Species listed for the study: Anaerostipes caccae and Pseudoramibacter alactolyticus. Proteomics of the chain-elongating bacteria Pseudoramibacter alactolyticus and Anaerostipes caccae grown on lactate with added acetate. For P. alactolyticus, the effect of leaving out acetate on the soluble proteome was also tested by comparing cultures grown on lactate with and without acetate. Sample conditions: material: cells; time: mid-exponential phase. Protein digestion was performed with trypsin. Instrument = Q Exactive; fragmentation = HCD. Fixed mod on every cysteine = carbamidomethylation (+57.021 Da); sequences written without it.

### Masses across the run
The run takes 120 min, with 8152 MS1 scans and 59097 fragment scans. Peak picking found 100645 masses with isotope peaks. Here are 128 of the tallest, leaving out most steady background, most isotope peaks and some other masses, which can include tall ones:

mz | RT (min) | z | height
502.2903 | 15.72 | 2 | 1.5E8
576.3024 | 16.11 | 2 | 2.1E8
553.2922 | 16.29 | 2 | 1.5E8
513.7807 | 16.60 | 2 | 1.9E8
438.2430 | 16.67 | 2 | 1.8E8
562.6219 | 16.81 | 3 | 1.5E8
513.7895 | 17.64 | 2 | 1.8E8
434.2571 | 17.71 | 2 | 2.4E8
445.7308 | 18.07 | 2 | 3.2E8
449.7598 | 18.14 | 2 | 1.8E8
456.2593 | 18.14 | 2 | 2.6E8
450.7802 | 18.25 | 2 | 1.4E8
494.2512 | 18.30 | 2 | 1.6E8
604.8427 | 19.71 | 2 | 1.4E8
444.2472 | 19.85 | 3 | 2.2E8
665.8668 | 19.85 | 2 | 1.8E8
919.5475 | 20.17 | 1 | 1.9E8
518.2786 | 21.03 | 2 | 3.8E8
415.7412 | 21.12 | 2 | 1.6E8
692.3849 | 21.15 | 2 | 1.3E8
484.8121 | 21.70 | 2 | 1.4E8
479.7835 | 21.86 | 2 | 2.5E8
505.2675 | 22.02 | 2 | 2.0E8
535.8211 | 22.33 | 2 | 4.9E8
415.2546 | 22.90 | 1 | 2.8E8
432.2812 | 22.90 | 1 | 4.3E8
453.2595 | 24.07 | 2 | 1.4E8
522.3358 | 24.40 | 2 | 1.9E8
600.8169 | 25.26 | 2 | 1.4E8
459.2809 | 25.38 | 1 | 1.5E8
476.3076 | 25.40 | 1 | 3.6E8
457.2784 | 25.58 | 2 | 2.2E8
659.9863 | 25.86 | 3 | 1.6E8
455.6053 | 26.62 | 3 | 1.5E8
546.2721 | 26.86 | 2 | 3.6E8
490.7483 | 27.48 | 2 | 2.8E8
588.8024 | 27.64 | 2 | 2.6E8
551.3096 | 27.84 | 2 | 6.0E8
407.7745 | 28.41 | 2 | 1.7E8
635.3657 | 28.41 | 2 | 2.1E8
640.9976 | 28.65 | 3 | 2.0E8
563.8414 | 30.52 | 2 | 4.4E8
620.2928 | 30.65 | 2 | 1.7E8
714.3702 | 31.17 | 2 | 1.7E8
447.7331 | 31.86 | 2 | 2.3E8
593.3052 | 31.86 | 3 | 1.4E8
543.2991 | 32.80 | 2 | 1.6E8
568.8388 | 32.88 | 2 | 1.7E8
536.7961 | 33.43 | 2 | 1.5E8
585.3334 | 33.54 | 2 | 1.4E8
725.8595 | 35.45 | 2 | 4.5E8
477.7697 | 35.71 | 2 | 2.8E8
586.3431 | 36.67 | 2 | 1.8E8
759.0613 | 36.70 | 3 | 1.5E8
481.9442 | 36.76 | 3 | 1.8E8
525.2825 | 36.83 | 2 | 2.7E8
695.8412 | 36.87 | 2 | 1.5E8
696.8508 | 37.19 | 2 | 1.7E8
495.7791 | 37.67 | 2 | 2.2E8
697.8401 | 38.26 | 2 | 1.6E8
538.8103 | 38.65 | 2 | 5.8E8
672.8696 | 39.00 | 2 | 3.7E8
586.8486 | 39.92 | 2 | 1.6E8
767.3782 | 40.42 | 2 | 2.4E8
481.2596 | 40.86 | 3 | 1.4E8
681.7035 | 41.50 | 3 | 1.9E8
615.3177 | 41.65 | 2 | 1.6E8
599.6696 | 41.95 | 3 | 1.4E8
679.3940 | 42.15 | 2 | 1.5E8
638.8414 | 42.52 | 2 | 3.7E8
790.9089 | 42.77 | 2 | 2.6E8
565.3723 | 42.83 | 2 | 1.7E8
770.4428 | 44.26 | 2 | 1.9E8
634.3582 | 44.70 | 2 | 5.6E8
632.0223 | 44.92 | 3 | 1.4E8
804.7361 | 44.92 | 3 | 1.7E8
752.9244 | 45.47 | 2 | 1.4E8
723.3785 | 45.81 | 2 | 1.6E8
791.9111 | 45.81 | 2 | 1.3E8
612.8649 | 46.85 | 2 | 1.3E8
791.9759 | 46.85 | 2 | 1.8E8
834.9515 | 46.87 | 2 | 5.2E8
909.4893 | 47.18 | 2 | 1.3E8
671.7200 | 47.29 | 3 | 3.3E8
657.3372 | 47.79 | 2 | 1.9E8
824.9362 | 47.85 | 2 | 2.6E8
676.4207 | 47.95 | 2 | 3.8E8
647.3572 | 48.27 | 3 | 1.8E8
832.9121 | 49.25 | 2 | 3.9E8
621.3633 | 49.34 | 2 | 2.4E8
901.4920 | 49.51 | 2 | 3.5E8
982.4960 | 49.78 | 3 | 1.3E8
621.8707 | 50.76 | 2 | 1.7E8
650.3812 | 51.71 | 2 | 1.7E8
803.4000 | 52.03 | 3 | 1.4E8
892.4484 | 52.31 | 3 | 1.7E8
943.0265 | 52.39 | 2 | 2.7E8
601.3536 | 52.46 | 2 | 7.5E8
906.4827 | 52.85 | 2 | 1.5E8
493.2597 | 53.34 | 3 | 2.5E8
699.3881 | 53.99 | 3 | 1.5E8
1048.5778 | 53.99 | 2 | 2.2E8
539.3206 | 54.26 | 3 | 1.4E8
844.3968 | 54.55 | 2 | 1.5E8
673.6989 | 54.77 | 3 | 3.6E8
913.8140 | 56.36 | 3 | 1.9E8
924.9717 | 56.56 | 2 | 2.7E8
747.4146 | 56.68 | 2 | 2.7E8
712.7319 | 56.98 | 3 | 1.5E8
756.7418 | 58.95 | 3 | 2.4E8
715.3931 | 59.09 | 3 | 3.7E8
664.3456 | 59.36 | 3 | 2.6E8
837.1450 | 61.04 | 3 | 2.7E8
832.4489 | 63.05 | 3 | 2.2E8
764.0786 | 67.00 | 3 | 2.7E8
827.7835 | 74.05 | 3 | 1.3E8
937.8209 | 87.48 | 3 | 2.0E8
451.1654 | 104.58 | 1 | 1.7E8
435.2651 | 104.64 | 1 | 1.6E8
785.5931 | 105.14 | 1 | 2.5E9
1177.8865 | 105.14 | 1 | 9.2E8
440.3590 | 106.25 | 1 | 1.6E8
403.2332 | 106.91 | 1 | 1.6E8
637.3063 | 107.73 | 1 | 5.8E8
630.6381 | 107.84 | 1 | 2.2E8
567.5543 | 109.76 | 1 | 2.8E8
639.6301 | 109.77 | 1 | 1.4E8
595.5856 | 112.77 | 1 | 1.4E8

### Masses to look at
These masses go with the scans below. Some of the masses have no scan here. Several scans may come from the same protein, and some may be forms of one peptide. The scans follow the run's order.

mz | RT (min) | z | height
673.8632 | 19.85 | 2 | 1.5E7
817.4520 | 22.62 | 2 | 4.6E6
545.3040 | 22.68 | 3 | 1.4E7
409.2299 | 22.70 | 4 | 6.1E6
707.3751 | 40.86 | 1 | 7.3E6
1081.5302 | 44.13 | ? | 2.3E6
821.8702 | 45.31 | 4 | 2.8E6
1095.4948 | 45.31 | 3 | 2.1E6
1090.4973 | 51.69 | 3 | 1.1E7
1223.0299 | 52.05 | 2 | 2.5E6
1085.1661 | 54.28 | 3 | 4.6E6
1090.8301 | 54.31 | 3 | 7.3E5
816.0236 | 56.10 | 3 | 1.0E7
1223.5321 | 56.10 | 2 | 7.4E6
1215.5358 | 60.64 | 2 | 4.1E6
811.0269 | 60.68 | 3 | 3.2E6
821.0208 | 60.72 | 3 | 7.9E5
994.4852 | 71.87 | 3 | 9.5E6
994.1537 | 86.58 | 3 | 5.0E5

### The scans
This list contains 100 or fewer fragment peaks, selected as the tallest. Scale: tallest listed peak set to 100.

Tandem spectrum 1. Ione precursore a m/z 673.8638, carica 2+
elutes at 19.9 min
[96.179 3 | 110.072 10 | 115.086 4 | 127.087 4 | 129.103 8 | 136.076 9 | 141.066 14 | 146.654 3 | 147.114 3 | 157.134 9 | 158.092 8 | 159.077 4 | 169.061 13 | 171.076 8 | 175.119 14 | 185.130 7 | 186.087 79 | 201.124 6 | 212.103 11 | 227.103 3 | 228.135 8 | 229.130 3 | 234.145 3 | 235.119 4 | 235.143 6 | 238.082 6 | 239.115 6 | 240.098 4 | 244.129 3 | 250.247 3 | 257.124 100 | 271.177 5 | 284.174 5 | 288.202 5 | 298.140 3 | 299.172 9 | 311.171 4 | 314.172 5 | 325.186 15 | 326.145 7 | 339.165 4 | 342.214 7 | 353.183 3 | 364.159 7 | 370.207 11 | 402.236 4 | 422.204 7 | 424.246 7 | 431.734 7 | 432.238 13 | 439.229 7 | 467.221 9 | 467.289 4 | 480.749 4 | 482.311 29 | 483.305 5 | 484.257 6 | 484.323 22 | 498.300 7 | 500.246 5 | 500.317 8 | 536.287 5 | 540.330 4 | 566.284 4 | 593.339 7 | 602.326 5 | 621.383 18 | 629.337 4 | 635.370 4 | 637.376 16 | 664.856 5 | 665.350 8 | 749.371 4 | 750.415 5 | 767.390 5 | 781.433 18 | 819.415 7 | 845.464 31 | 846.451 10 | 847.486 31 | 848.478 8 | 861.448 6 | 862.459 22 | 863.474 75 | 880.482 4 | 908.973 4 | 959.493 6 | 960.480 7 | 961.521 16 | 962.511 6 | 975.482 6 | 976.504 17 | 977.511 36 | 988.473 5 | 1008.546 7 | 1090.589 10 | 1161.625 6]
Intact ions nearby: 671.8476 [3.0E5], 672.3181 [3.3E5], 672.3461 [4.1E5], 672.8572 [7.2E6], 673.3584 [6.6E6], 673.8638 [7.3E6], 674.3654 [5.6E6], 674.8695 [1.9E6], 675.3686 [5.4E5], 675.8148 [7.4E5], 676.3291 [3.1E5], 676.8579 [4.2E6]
Assigned peaks: 175.119 y1 | 288.202 y2 | 484.323 y4 | 621.383 y5 | 750.415 y6 | 863.474 y7 | 432.238 y7++ | 977.511 y8 | 1090.589 y9 | 1161.625 y10 | 186.087 b2 | 257.124 b3 | 370.207 b4 | 484.257 b5 | 271.177 y2-NH3 | 467.289 y4-NH3 | 845.464 y7-H2O | 846.451 y7-NH3 | 959.493 y8-H2O | 960.480 y8-NH3 | 480.749 y8-NH3++ | 629.337 y11-H2O++ | 169.061 b2-NH3 | 239.115 b3-H2O | 240.098 b3-NH3 | 353.183 b4-NH3 | 467.221 b5-NH3 | 158.092 a2 | 229.130 a3 | 342.214 a4 | 664.856 precursor-H2O++ | 665.350 precursor-NH3++ | 157.134 internal-AL-CO | 185.130 internal-AL | 228.135 internal-LN | 235.119 internal-HP | 299.172 internal-NAL | 364.159 internal-EHP | 110.072 imm(H)
Proposed sequence: ANALNP(ox)EHPVLR
Match probability: 0.55
Other contenders: ANALNPEH(ox)PVLR - 0.15; none of these - 0.30

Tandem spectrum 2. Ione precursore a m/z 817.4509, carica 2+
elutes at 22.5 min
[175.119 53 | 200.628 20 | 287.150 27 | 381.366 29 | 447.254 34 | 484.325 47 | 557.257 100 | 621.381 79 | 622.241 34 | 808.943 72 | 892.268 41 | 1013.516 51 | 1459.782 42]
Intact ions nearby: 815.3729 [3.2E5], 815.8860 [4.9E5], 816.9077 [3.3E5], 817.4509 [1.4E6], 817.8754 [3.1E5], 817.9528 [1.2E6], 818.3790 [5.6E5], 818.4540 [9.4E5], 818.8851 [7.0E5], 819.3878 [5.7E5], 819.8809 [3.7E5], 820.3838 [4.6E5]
Assigned peaks: 175.119 y1 | 484.325 y4 | 621.381 y5 | 1013.516 b9 | 1459.782 b13 | 287.150 b2-NH3 | 808.943 precursor-NH3++
Proposed sequence: FRANALNPEHPVLR
Match probability: 0.60
Other contenders: none of these - 0.40

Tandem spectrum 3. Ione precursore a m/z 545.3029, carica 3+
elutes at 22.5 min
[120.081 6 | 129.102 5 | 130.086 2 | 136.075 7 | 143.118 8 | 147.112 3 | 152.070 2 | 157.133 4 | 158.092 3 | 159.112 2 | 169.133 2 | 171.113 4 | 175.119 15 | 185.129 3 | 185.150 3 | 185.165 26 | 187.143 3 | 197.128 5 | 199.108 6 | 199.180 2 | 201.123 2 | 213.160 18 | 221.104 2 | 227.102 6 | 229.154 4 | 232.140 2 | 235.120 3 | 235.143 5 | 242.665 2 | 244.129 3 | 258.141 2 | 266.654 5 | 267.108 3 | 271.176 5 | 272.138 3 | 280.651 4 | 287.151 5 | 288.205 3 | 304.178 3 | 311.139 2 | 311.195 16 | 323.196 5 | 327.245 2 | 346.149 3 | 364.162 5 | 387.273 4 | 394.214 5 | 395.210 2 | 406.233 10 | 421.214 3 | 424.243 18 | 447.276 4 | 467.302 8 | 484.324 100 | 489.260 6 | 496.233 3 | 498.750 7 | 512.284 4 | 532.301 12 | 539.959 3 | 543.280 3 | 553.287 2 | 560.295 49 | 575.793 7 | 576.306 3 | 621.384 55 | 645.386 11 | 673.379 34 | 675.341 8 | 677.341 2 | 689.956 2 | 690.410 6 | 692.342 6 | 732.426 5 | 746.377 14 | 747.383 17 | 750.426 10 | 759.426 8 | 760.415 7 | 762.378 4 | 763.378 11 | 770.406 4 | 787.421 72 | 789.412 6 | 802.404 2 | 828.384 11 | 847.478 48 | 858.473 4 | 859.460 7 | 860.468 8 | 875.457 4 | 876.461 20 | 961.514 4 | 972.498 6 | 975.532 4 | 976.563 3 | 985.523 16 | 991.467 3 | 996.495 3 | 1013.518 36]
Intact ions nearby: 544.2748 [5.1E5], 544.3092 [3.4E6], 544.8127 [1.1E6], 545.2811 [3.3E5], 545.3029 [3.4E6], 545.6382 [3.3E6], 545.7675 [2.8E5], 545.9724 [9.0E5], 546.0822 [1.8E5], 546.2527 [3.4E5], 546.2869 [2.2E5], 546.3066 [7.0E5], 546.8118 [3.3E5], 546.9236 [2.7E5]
Assigned peaks: 175.119 y1 | 288.205 y2 | 387.273 y3 | 484.324 y4 | 242.665 y4++ | 621.384 y5 | 311.195 y5++ | 750.426 y6 | 847.478 y7 | 424.243 y7++ | 961.514 y8 | 304.178 b2 | 489.260 b4 | 560.295 b5 | 280.651 b5++ | 673.379 b6 | 787.421 b7 | 394.214 b7++ | 1013.518 b9 | 575.793 b10++ | 158.092 y1-NH3 | 271.176 y2-NH3 | 467.302 y4-NH3 | 287.151 b2-NH3 | 272.138 b5-NH3++ | 996.495 b9-NH3 | 498.750 b9-NH3++ | 532.301 a5 | 645.386 a6 | 759.426 a7 | 985.523 a9 | 157.133 internal-AL-CO | 169.133 internal-PV-CO | 185.129 internal-AL | 185.165 internal-VL-CO | 197.128 internal-PV | 199.108 internal-PE-CO | 213.160 internal-VL | 227.102 internal-PE | 235.120 internal-HP | 267.108 internal-EH | 346.149 internal-PEH-H2O | 364.162 internal-PEH | 120.081 imm(F)
Proposed sequence: FRANALNPEHPVLR
Match probability: 0.99

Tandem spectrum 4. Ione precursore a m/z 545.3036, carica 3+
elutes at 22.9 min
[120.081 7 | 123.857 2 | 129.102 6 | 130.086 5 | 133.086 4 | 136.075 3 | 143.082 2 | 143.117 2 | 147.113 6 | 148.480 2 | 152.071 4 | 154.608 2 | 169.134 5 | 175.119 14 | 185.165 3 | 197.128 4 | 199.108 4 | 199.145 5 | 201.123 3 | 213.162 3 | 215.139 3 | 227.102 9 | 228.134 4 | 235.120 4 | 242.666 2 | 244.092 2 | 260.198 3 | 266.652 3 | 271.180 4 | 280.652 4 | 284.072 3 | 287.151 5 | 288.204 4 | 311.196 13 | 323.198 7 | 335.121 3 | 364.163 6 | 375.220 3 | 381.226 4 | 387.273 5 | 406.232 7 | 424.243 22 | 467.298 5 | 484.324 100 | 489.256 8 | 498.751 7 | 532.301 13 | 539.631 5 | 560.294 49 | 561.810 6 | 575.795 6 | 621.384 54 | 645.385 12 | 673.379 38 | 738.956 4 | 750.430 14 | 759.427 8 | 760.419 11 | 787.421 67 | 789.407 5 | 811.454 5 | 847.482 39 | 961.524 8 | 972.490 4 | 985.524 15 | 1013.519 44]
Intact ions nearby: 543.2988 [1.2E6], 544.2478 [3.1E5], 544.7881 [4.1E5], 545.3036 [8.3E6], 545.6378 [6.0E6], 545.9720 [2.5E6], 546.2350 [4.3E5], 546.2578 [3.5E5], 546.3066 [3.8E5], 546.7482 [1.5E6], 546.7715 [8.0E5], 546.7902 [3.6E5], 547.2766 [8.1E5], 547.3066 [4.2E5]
Same precursor as scan 3 and at about the same time. Recurring here: scan 3's y4, y4++, y5, y5++, y6, y7, y7++ and y8.
Assigned peaks: 175.119 y1 | 288.204 y2 | 387.273 y3 | 484.324 y4 | 242.666 y4++ | 621.384 y5 | 311.196 y5++ | 750.430 y6 | 847.482 y7 | 424.243 y7++ | 961.524 y8 | 489.256 b4 | 560.294 b5 | 280.652 b5++ | 673.379 b6 | 787.421 b7 | 1013.519 b9 | 575.795 b10++ | 271.180 y2-NH3 | 467.298 y4-NH3 | 287.151 b2-NH3 | 498.751 b9-NH3++ | 532.301 a5 | 645.385 a6 | 759.427 a7 | 985.524 a9 | 539.631 precursor-NH3+++ | 169.134 internal-PV-CO | 185.165 internal-VL-CO | 197.128 internal-PV | 199.108 internal-PE-CO | 213.162 internal-VL | 227.102 internal-PE | 228.134 internal-LN | 235.120 internal-HP | 364.163 internal-PEH | 120.081 imm(F)
Proposed sequence: FRANALNPEHPVLR
Match probability: 0.99

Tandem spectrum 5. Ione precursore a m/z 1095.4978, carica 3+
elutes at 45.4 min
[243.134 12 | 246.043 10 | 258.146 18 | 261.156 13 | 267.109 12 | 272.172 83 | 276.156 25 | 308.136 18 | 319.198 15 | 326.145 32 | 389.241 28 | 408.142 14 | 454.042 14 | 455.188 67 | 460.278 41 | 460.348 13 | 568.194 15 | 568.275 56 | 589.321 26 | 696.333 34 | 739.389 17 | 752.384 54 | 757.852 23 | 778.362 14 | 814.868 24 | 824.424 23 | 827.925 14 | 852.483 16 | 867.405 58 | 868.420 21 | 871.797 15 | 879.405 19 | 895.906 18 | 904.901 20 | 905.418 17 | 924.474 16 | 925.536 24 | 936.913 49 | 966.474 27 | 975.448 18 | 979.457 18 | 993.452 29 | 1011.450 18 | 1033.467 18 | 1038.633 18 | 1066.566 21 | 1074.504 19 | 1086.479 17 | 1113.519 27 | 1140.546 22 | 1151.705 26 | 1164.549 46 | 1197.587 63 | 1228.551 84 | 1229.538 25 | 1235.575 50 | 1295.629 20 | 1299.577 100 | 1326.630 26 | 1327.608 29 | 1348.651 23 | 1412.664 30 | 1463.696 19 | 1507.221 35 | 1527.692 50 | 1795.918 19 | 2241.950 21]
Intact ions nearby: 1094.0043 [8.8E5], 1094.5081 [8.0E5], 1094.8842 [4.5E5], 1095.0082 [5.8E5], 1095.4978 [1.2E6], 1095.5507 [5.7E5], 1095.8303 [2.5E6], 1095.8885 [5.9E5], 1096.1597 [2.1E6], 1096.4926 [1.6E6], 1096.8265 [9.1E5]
Assigned peaks: 276.156 y2 | 389.241 y3 | 460.278 y4 | 589.321 y5 | 752.384 y6 | 867.405 y7 | 966.474 y8 | 1113.519 y9 | 1228.551 y10 | 1299.577 y11 | 1412.664 y12 | 1527.692 y13 | 326.145 b3 | 455.188 b4 | 568.275 b5 | 696.333 b6 | 824.424 b7 | 1066.566 b9 | 757.852 b12++ | 814.868 b13++ | 879.405 b14++ | 936.913 b15++ | 993.452 b16++ | 1086.479 b18++ | 258.146 y2-H2O | 1164.549 y10-CH4SO | 1235.575 y11-CH4SO | 1463.696 y13-CH4SO | 308.136 b3-H2O | 243.134 internal-EI | 267.109 internal-HE | 408.142 internal-DYE
Proposed sequence: TSHEIQKIEM(ox)WDNEDLADM(ox)VDYEALEK
Match probability: 0.95

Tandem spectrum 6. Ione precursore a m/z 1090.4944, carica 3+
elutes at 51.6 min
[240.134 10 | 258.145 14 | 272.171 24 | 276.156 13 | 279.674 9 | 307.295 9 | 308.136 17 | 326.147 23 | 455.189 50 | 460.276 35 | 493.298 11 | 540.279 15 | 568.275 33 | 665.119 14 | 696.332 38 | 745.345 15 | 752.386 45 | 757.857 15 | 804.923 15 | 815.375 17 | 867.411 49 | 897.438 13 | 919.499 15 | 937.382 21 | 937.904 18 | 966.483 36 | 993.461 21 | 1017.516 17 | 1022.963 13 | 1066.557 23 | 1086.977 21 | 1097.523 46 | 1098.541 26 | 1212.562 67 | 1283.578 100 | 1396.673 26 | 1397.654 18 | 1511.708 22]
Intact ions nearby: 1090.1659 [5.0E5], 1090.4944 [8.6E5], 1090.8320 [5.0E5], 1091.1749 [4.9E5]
Against scan 5, this peptide measures about 15.01 Da lighter. The peaks in common include that scan's b6, b9, b12++, y2, y4, y6, y7 and y8.
Assigned peaks: 276.156 y2 | 460.276 y4 | 752.386 y6 | 867.411 y7 | 966.483 y8 | 1097.523 y9 | 1212.562 y10 | 1283.578 y11 | 1396.673 y12 | 1511.708 y13 | 326.147 b3 | 455.189 b4 | 568.275 b5 | 696.332 b6 | 1066.557 b9 | 757.857 b12++ | 815.375 b13++ | 1086.977 b18++ | 258.145 y2-H2O | 308.136 b3-H2O | 919.499 b8-H2O | 540.279 a5
Proposed sequence: TSHEIQKIEM(ox)WDN(deam)EDLADMVDYEALEK
Match probability: 0.55
Other contenders: TSHEIQKIEM(ox)WDNEDLADMVDYEALEK with an M+1 precursor - 0.20; TSHEIQKIEMW(ox)DN(deam)EDLADMVDYEALEK - 0.20

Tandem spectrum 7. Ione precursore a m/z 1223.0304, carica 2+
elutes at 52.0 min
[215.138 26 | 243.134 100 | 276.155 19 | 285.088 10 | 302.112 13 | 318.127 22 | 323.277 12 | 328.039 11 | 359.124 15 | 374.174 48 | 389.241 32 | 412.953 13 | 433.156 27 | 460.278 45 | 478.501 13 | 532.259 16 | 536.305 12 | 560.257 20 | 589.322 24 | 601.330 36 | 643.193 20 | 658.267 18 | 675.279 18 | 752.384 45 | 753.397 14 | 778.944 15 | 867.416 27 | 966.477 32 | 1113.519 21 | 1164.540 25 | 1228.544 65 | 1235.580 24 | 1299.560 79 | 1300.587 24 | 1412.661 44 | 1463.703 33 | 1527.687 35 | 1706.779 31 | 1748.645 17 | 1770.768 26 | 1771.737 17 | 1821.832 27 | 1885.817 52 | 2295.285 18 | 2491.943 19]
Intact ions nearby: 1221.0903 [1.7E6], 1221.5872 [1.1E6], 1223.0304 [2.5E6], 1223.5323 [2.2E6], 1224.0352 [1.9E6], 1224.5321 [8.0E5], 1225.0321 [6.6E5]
Against scan 5, the neutral mass is about 839.43 Da lighter. The peaks in common include that scan's y6, y7, y8, y9, y10, y11, y12 and y13.
Assigned peaks: 276.155 y2 | 389.241 y3 | 460.278 y4 | 589.322 y5 | 752.384 y6 | 867.416 y7 | 966.477 y8 | 1113.519 y9 | 1228.544 y10 | 1299.560 y11 | 1412.661 y12 | 1527.687 y13 | 1770.768 y15 | 1885.817 y16 | 243.134 b2 | 374.174 b3 | 560.257 b4 | 675.279 b5 | 1164.540 y10-CH4SO | 1235.580 y11-CH4SO | 1706.779 y15-CH4SO | 215.138 a2 | 532.259 a4 | 302.112 internal-WD | 318.127 internal-MW | 433.156 internal-MWD
Proposed sequence: IEMWDNEDLADM(ox)VDYEALEK
Match probability: 0.99

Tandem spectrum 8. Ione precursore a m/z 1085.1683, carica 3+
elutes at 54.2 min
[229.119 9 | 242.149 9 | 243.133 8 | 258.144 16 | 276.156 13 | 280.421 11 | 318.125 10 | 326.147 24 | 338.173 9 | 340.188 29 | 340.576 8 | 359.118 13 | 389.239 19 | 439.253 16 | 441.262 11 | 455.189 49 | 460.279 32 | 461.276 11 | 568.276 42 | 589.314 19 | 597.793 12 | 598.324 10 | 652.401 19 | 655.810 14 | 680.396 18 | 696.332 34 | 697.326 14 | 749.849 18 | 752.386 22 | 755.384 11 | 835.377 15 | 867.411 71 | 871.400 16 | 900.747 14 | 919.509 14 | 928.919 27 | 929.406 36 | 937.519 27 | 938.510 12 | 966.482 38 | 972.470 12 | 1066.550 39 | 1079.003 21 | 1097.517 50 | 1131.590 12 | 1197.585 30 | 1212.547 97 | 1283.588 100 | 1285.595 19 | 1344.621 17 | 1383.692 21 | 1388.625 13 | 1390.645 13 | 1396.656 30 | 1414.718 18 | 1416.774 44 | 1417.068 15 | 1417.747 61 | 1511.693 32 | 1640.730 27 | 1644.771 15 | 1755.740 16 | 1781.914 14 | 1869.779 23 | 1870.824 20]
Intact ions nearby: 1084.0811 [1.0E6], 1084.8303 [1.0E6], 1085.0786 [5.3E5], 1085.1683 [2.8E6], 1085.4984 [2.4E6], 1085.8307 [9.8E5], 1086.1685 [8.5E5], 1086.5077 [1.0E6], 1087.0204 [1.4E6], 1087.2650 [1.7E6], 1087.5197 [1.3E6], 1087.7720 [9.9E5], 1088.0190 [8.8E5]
Assigned peaks: 276.156 y2 | 389.239 y3 | 460.279 y4 | 589.314 y5 | 752.386 y6 | 867.411 y7 | 966.482 y8 | 1097.517 y9 | 1212.547 y10 | 1283.588 y11 | 1396.656 y12 | 1511.693 y13 | 1640.730 y14 | 1869.779 y16 | 326.147 b3 | 455.189 b4 | 568.276 b5 | 696.332 b6 | 937.519 b8 | 1066.550 b9 | 1197.585 b10 | 1383.692 b11 | 749.849 b12++ | 871.400 b14++ | 928.919 b15++ | 258.144 y2-H2O | 1390.645 y23-H2O++ | 919.509 b8-H2O | 229.119 internal-DL | 242.149 internal-IQ | 243.133 internal-EI | 318.125 internal-MW | 359.118 internal-DNE
Proposed sequence: TSHEIQKIEMWDNEDLADMVDYEALEK with an M+1 precursor
Match probability: 0.99

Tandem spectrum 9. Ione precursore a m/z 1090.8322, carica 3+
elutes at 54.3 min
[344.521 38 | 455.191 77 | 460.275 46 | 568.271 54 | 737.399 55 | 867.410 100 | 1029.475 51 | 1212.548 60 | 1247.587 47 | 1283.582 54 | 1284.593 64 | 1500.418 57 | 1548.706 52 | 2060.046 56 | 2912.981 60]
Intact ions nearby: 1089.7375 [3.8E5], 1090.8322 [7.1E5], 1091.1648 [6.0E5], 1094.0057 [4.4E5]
Assigned peaks: 460.275 y4 | 867.410 y7 | 1212.548 y10 | 1283.582 y11 | 455.191 b4 | 568.271 b5 | 1284.593 y11 M+1
Proposed sequence: TSHEIQKIEM(ox)WDNEDLADMVDYEALEK with an M+2 precursor
Match probability: 0.45
Other contenders: TSHEIQKIEMW(ox)DNEDLADMVDYEALEK with an M+2 precursor - 0.10; none of these - 0.45

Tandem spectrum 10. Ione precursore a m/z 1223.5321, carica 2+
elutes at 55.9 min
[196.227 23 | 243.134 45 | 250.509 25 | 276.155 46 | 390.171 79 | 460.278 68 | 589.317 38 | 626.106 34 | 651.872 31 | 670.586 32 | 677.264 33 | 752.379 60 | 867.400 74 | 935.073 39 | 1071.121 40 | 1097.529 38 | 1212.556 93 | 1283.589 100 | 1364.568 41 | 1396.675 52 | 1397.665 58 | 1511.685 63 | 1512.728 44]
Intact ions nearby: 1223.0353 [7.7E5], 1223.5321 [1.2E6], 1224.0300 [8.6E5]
Assigned peaks: 276.155 y2 | 460.278 y4 | 589.317 y5 | 752.379 y6 | 867.400 y7 | 1097.529 y9 | 1212.556 y10 | 1283.589 y11 | 1396.675 y12 | 1511.685 y13 | 243.134 b2 | 390.171 b3
Proposed sequence: IEM(ox)WDNEDLADMVDYEALEK with an M+1 precursor
Match probability: 0.95

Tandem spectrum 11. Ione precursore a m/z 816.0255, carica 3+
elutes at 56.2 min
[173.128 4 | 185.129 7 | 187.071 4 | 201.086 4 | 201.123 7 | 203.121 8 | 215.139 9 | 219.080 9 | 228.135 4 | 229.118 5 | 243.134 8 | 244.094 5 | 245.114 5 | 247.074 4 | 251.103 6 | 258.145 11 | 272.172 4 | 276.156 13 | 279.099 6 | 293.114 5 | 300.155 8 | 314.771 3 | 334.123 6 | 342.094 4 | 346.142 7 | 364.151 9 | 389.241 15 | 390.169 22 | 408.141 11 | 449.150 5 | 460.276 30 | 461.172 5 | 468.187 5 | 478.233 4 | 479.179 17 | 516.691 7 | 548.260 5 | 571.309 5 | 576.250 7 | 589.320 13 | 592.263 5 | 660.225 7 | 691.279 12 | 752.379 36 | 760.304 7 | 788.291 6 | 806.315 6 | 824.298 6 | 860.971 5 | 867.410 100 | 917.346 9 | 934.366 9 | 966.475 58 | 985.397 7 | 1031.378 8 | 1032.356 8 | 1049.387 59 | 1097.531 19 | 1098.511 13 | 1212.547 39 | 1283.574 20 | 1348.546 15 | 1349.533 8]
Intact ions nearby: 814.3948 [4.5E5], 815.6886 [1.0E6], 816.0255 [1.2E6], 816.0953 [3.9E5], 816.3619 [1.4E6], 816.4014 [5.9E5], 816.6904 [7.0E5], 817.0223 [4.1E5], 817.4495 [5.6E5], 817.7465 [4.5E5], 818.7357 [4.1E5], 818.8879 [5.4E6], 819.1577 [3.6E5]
Assigned peaks: 276.156 y2 | 389.241 y3 | 460.276 y4 | 589.320 y5 | 752.379 y6 | 867.410 y7 | 966.475 y8 | 1097.531 y9 | 1212.547 y10 | 1283.574 y11 | 243.134 b2 | 390.169 b3 | 576.250 b4 | 691.279 b5 | 934.366 b7 | 1049.387 b8 | 1348.546 b11 | 258.145 y2-H2O | 571.309 y5-H2O | 788.291 b6-NH3 | 917.346 b7-NH3 | 985.397 b8-CH4SO | 1031.378 b8-H2O | 1032.356 b8-NH3 | 215.139 a2 | 185.129 internal-LA | 187.071 internal-AD | 201.086 internal-EA | 201.123 internal-DL-CO | 219.080 internal-DM-CO | 229.118 internal-DL | 244.094 internal-NE | 247.074 internal-DM | 251.103 internal-DY-CO | 279.099 internal-DY | 293.114 internal-YE | 300.155 internal-DLA | 334.123 internal-M(ox)W | 346.142 internal-DMV | 364.151 internal-YEA | 408.141 internal-DYE | 449.150 internal-M(ox)WD | 461.172 internal-DMVD | 479.179 internal-DYEA
Proposed sequence: IEM(ox)WDNEDLADMVDYEALEK with an M+1 precursor
Match probability: 0.98

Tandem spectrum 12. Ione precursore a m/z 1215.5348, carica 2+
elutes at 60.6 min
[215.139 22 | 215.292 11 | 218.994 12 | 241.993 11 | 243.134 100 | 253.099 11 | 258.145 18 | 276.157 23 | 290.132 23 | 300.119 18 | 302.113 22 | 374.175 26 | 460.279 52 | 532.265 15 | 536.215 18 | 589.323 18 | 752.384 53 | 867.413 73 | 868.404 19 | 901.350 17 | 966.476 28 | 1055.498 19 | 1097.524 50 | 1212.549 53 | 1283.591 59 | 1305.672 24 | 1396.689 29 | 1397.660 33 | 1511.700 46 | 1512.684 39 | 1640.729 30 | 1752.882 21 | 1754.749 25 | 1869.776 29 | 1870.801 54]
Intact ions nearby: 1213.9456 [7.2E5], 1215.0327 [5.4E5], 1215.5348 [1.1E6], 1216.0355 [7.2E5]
Assigned peaks: 276.157 y2 | 460.279 y4 | 589.323 y5 | 752.384 y6 | 867.413 y7 | 966.476 y8 | 1097.524 y9 | 1212.549 y10 | 1283.591 y11 | 1396.689 y12 | 1511.700 y13 | 1640.729 y14 | 243.134 b2 | 374.175 b3 | 258.145 y2-H2O | 901.350 b7-NH3 | 215.139 a2 | 302.113 internal-WD
Proposed sequence: IEMWDNEDLADMVDYEALEK with an M+1 precursor
Match probability: 0.85
Other contenders: IEMWDN(deam)EDLADMVDYEALEK - 0.15

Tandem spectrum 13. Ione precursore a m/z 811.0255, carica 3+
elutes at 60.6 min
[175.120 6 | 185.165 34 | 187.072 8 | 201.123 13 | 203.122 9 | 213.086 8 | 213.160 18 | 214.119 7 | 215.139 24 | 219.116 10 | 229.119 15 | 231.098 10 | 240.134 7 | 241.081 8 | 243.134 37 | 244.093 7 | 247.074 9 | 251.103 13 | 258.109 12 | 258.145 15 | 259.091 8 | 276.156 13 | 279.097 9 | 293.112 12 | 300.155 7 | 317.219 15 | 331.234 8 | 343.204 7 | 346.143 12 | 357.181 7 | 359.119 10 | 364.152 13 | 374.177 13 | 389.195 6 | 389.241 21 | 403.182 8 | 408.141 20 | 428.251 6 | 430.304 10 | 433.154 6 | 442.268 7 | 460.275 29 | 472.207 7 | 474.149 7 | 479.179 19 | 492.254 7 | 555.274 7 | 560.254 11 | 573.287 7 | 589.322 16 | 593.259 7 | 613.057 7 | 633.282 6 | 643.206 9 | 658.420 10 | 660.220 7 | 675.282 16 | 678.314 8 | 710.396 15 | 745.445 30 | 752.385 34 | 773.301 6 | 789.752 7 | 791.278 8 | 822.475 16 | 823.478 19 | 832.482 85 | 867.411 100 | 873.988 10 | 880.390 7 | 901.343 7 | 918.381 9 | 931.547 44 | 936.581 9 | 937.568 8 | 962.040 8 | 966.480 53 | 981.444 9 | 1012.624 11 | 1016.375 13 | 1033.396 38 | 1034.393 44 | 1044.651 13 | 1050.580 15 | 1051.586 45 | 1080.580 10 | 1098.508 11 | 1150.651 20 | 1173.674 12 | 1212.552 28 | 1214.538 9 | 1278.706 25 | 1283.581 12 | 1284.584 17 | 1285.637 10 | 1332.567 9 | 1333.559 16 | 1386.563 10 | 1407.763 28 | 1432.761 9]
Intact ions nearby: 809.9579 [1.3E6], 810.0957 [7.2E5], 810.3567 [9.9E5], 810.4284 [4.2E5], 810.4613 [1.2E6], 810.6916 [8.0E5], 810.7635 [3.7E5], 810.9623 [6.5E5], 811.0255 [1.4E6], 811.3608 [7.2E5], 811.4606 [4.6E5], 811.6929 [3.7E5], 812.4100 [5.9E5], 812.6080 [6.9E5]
Assigned peaks: 276.156 y2 | 389.241 y3 | 460.275 y4 | 589.322 y5 | 752.385 y6 | 867.411 y7 | 966.480 y8 | 1212.552 y10 | 1283.581 y11 | 243.134 b2 | 374.177 b3 | 560.254 b4 | 675.282 b5 | 918.381 b7 | 1033.396 b8 | 258.145 y2-H2O | 442.268 y4-H2O | 901.343 b7-NH3 | 1016.375 b8-NH3 | 215.139 a2 | 300.155 internal-DLA | 346.143 internal-DMV | 359.119 internal-DNE | 364.152 internal-YEA | 408.141 internal-DYE | 433.154 internal-MWD | 472.207 internal-NEDL | 474.149 internal-DNED | 479.179 internal-DYEA | 1034.393 b8 M+1 | 1284.584 y11 M+1
Proposed sequence: IEMWDNEDLADMVDYEALEK with an M+2 precursor
Match probability: 0.99

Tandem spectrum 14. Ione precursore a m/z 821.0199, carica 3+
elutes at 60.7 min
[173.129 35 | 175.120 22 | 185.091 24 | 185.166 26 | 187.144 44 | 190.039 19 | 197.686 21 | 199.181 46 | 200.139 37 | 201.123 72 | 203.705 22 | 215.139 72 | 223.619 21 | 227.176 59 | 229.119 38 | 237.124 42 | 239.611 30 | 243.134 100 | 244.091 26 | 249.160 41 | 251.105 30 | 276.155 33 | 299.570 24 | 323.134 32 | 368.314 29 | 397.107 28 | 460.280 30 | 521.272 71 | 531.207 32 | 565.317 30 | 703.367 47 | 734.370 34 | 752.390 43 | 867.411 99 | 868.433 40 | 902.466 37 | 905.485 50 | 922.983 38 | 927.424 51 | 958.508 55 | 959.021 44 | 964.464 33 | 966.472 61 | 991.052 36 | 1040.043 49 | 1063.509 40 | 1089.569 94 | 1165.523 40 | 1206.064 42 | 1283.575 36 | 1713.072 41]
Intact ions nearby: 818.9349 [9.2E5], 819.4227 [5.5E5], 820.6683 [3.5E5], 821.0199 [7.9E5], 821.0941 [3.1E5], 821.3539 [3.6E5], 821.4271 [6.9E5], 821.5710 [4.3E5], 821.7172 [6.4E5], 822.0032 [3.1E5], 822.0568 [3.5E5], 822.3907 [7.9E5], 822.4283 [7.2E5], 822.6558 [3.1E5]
Against scan 7, the neutral mass is about 15.99 Da heavier. Recurring here: scan 7's b2, y2, y4, y6, y7 and y8.
Assigned peaks: 276.155 y2 | 460.280 y4 | 752.390 y6 | 867.411 y7 | 966.472 y8 | 243.134 b2 | 734.370 y6-H2O | 215.139 a2
Proposed sequence: IEM(ox)WDNEDLADM(ox)VDYEALEK
Match probability: 0.85
Other contenders: none of these - 0.15

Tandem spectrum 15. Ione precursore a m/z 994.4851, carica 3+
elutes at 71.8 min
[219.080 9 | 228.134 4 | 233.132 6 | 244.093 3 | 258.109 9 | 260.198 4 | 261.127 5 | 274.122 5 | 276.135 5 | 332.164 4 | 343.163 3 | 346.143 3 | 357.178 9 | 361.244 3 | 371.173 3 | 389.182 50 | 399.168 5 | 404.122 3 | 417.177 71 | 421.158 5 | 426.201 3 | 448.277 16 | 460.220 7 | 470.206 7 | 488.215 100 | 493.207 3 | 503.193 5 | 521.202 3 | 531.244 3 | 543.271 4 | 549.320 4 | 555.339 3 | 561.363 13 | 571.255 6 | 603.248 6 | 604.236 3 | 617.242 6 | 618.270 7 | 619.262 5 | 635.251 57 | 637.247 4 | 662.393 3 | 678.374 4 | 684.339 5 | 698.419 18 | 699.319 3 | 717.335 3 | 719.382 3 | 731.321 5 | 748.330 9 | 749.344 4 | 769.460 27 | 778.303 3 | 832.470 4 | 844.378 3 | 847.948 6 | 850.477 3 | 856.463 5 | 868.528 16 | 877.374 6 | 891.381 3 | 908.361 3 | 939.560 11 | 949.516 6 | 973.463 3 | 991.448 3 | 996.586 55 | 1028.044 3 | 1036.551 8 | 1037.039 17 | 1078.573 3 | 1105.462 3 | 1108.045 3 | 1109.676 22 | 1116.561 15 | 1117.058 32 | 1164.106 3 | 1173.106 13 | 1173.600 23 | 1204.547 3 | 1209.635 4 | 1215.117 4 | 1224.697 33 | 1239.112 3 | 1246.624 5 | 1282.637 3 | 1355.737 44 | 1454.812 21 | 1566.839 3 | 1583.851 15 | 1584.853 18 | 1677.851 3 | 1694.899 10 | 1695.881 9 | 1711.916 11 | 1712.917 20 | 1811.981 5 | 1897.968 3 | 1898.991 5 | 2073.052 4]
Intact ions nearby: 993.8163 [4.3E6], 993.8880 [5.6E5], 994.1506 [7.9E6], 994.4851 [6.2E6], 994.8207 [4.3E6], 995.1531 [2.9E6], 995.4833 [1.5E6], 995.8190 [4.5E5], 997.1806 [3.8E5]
Assigned peaks: 260.198 y2 | 361.244 y3 | 448.277 y4 | 561.363 y5 | 698.419 y6 | 769.460 y7 | 868.528 y8 | 939.560 y9 | 996.586 y10 | 1109.676 y11 | 555.339 y11++ | 1224.697 y12 | 1355.737 y13 | 678.374 y13++ | 1454.812 y14 | 1583.851 y15 | 1711.916 y16 | 856.463 y16++ | 949.516 y18++ | 1036.551 y20++ | 1116.561 y21++ | 1173.106 y22++ | 719.382 y14-NH3++ | 1566.839 y15-NH3 | 1694.899 y16-NH3 | 847.948 y16-NH3++ | 1028.044 y20-NH3++ | 1108.045 y21-NH3++ | 1164.106 y22-H2O++ | 417.177 b4-H2O | 488.215 b5-H2O | 619.262 b6-H2O | 228.134 internal-VQ | 258.109 internal-QE | 274.122 internal-LC | 276.135 internal-GFA | 346.143 internal-VMD | 357.178 internal-VQE | 1117.058 y21++ M+1 | 1173.600 y22++ M+1 | 1584.853 y15 M+1 | 1712.917 y16 M+1
Proposed sequence: Q(deam)TGFAMLCSSSVQEVMDLGAVAHLSTIK
Match probability: 0.40
Other contenders: QTGFAMLCSSSVQ(deam)EVMDLGAVAHLSTIK - 0.20; QTGFAMLCSSSVQEVMDLGAVAHLSTIK with an M+1 precursor - 0.15; none of these - 0.25

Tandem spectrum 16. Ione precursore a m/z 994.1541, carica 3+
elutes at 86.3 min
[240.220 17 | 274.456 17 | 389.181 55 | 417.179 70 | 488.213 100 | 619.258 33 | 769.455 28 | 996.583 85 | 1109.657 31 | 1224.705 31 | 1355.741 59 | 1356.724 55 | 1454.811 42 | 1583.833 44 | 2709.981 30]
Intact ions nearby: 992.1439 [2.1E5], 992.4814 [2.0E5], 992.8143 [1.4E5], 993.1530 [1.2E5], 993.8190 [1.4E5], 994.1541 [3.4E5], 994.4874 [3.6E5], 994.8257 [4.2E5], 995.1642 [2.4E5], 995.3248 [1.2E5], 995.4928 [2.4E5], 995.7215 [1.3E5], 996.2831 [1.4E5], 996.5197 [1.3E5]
Assigned peaks: 769.455 y7 | 996.583 y10 | 1109.657 y11 | 1224.705 y12 | 1355.741 y13 | 1454.811 y14 | 1583.833 y15 | 417.179 b4-NH3 | 488.213 b5-NH3 | 619.258 b6-NH3
Proposed sequence: QTGFAMLCSSSVQEVMDLGAVAHLSTIK
Match probability: 0.90

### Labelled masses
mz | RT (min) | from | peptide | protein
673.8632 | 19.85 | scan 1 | ANALNP(ox)EHPVLR (uncertain) | nifJ, if the peptide is right
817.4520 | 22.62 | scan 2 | FRANALNPEHPVLR (uncertain) | nifJ, if the peptide is right
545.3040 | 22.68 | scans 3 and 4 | FRANALNPEHPVLR | nifJ
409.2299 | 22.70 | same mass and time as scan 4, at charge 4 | FRANALNPEHPVLR | nifJ
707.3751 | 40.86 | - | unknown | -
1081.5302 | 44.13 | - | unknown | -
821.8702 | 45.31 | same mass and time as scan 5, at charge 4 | TSHEIQKIEM(ox)WDNEDLADM(ox)VDYEALEK | nifJ
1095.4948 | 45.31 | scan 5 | TSHEIQKIEM(ox)WDNEDLADM(ox)VDYEALEK | nifJ
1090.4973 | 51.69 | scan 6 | TSHEIQKIEM(ox)WDN(deam)EDLADMVDYEALEK (modification uncertain) | nifJ
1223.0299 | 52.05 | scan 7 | IEMWDNEDLADM(ox)VDYEALEK | nifJ
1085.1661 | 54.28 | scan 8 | TSHEIQKIEMWDNEDLADMVDYEALEK with an M+1 precursor | nifJ
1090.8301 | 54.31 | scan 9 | TSHEIQKIEM(ox)WDNEDLADMVDYEALEK with an M+2 precursor (only a guess) | nifJ, if the peptide is right
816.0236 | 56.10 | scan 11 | IEM(ox)WDNEDLADMVDYEALEK with an M+1 precursor | nifJ
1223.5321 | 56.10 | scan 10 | IEM(ox)WDNEDLADMVDYEALEK with an M+1 precursor | nifJ
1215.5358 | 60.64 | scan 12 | IEMWDNEDLADMVDYEALEK with an M+1 precursor | nifJ
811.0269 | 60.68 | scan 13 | IEMWDNEDLADMVDYEALEK with an M+2 precursor | nifJ
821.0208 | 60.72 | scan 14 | IEM(ox)WDNEDLADM(ox)VDYEALEK | nifJ
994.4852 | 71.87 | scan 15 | Q(deam)TGFAMLCSSSVQEVMDLGAVAHLSTIK (only a guess) | nifJ, if the peptide is right
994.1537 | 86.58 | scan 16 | QTGFAMLCSSSVQEVMDLGAVAHLSTIK | nifJ

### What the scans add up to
- Scans 3, 4, 5, 6, 7, 8, 10, 11, 12, 13, 14 and 16: 4 peptides of Pyruvate:ferredoxin oxidoreductase (nifJ, B0MBA7, Anaerostipes caccae). These scans cover residues 135-162 and 176-216 of its 1174 residues. Scans 1, 2, 9 and 15 may belong here too.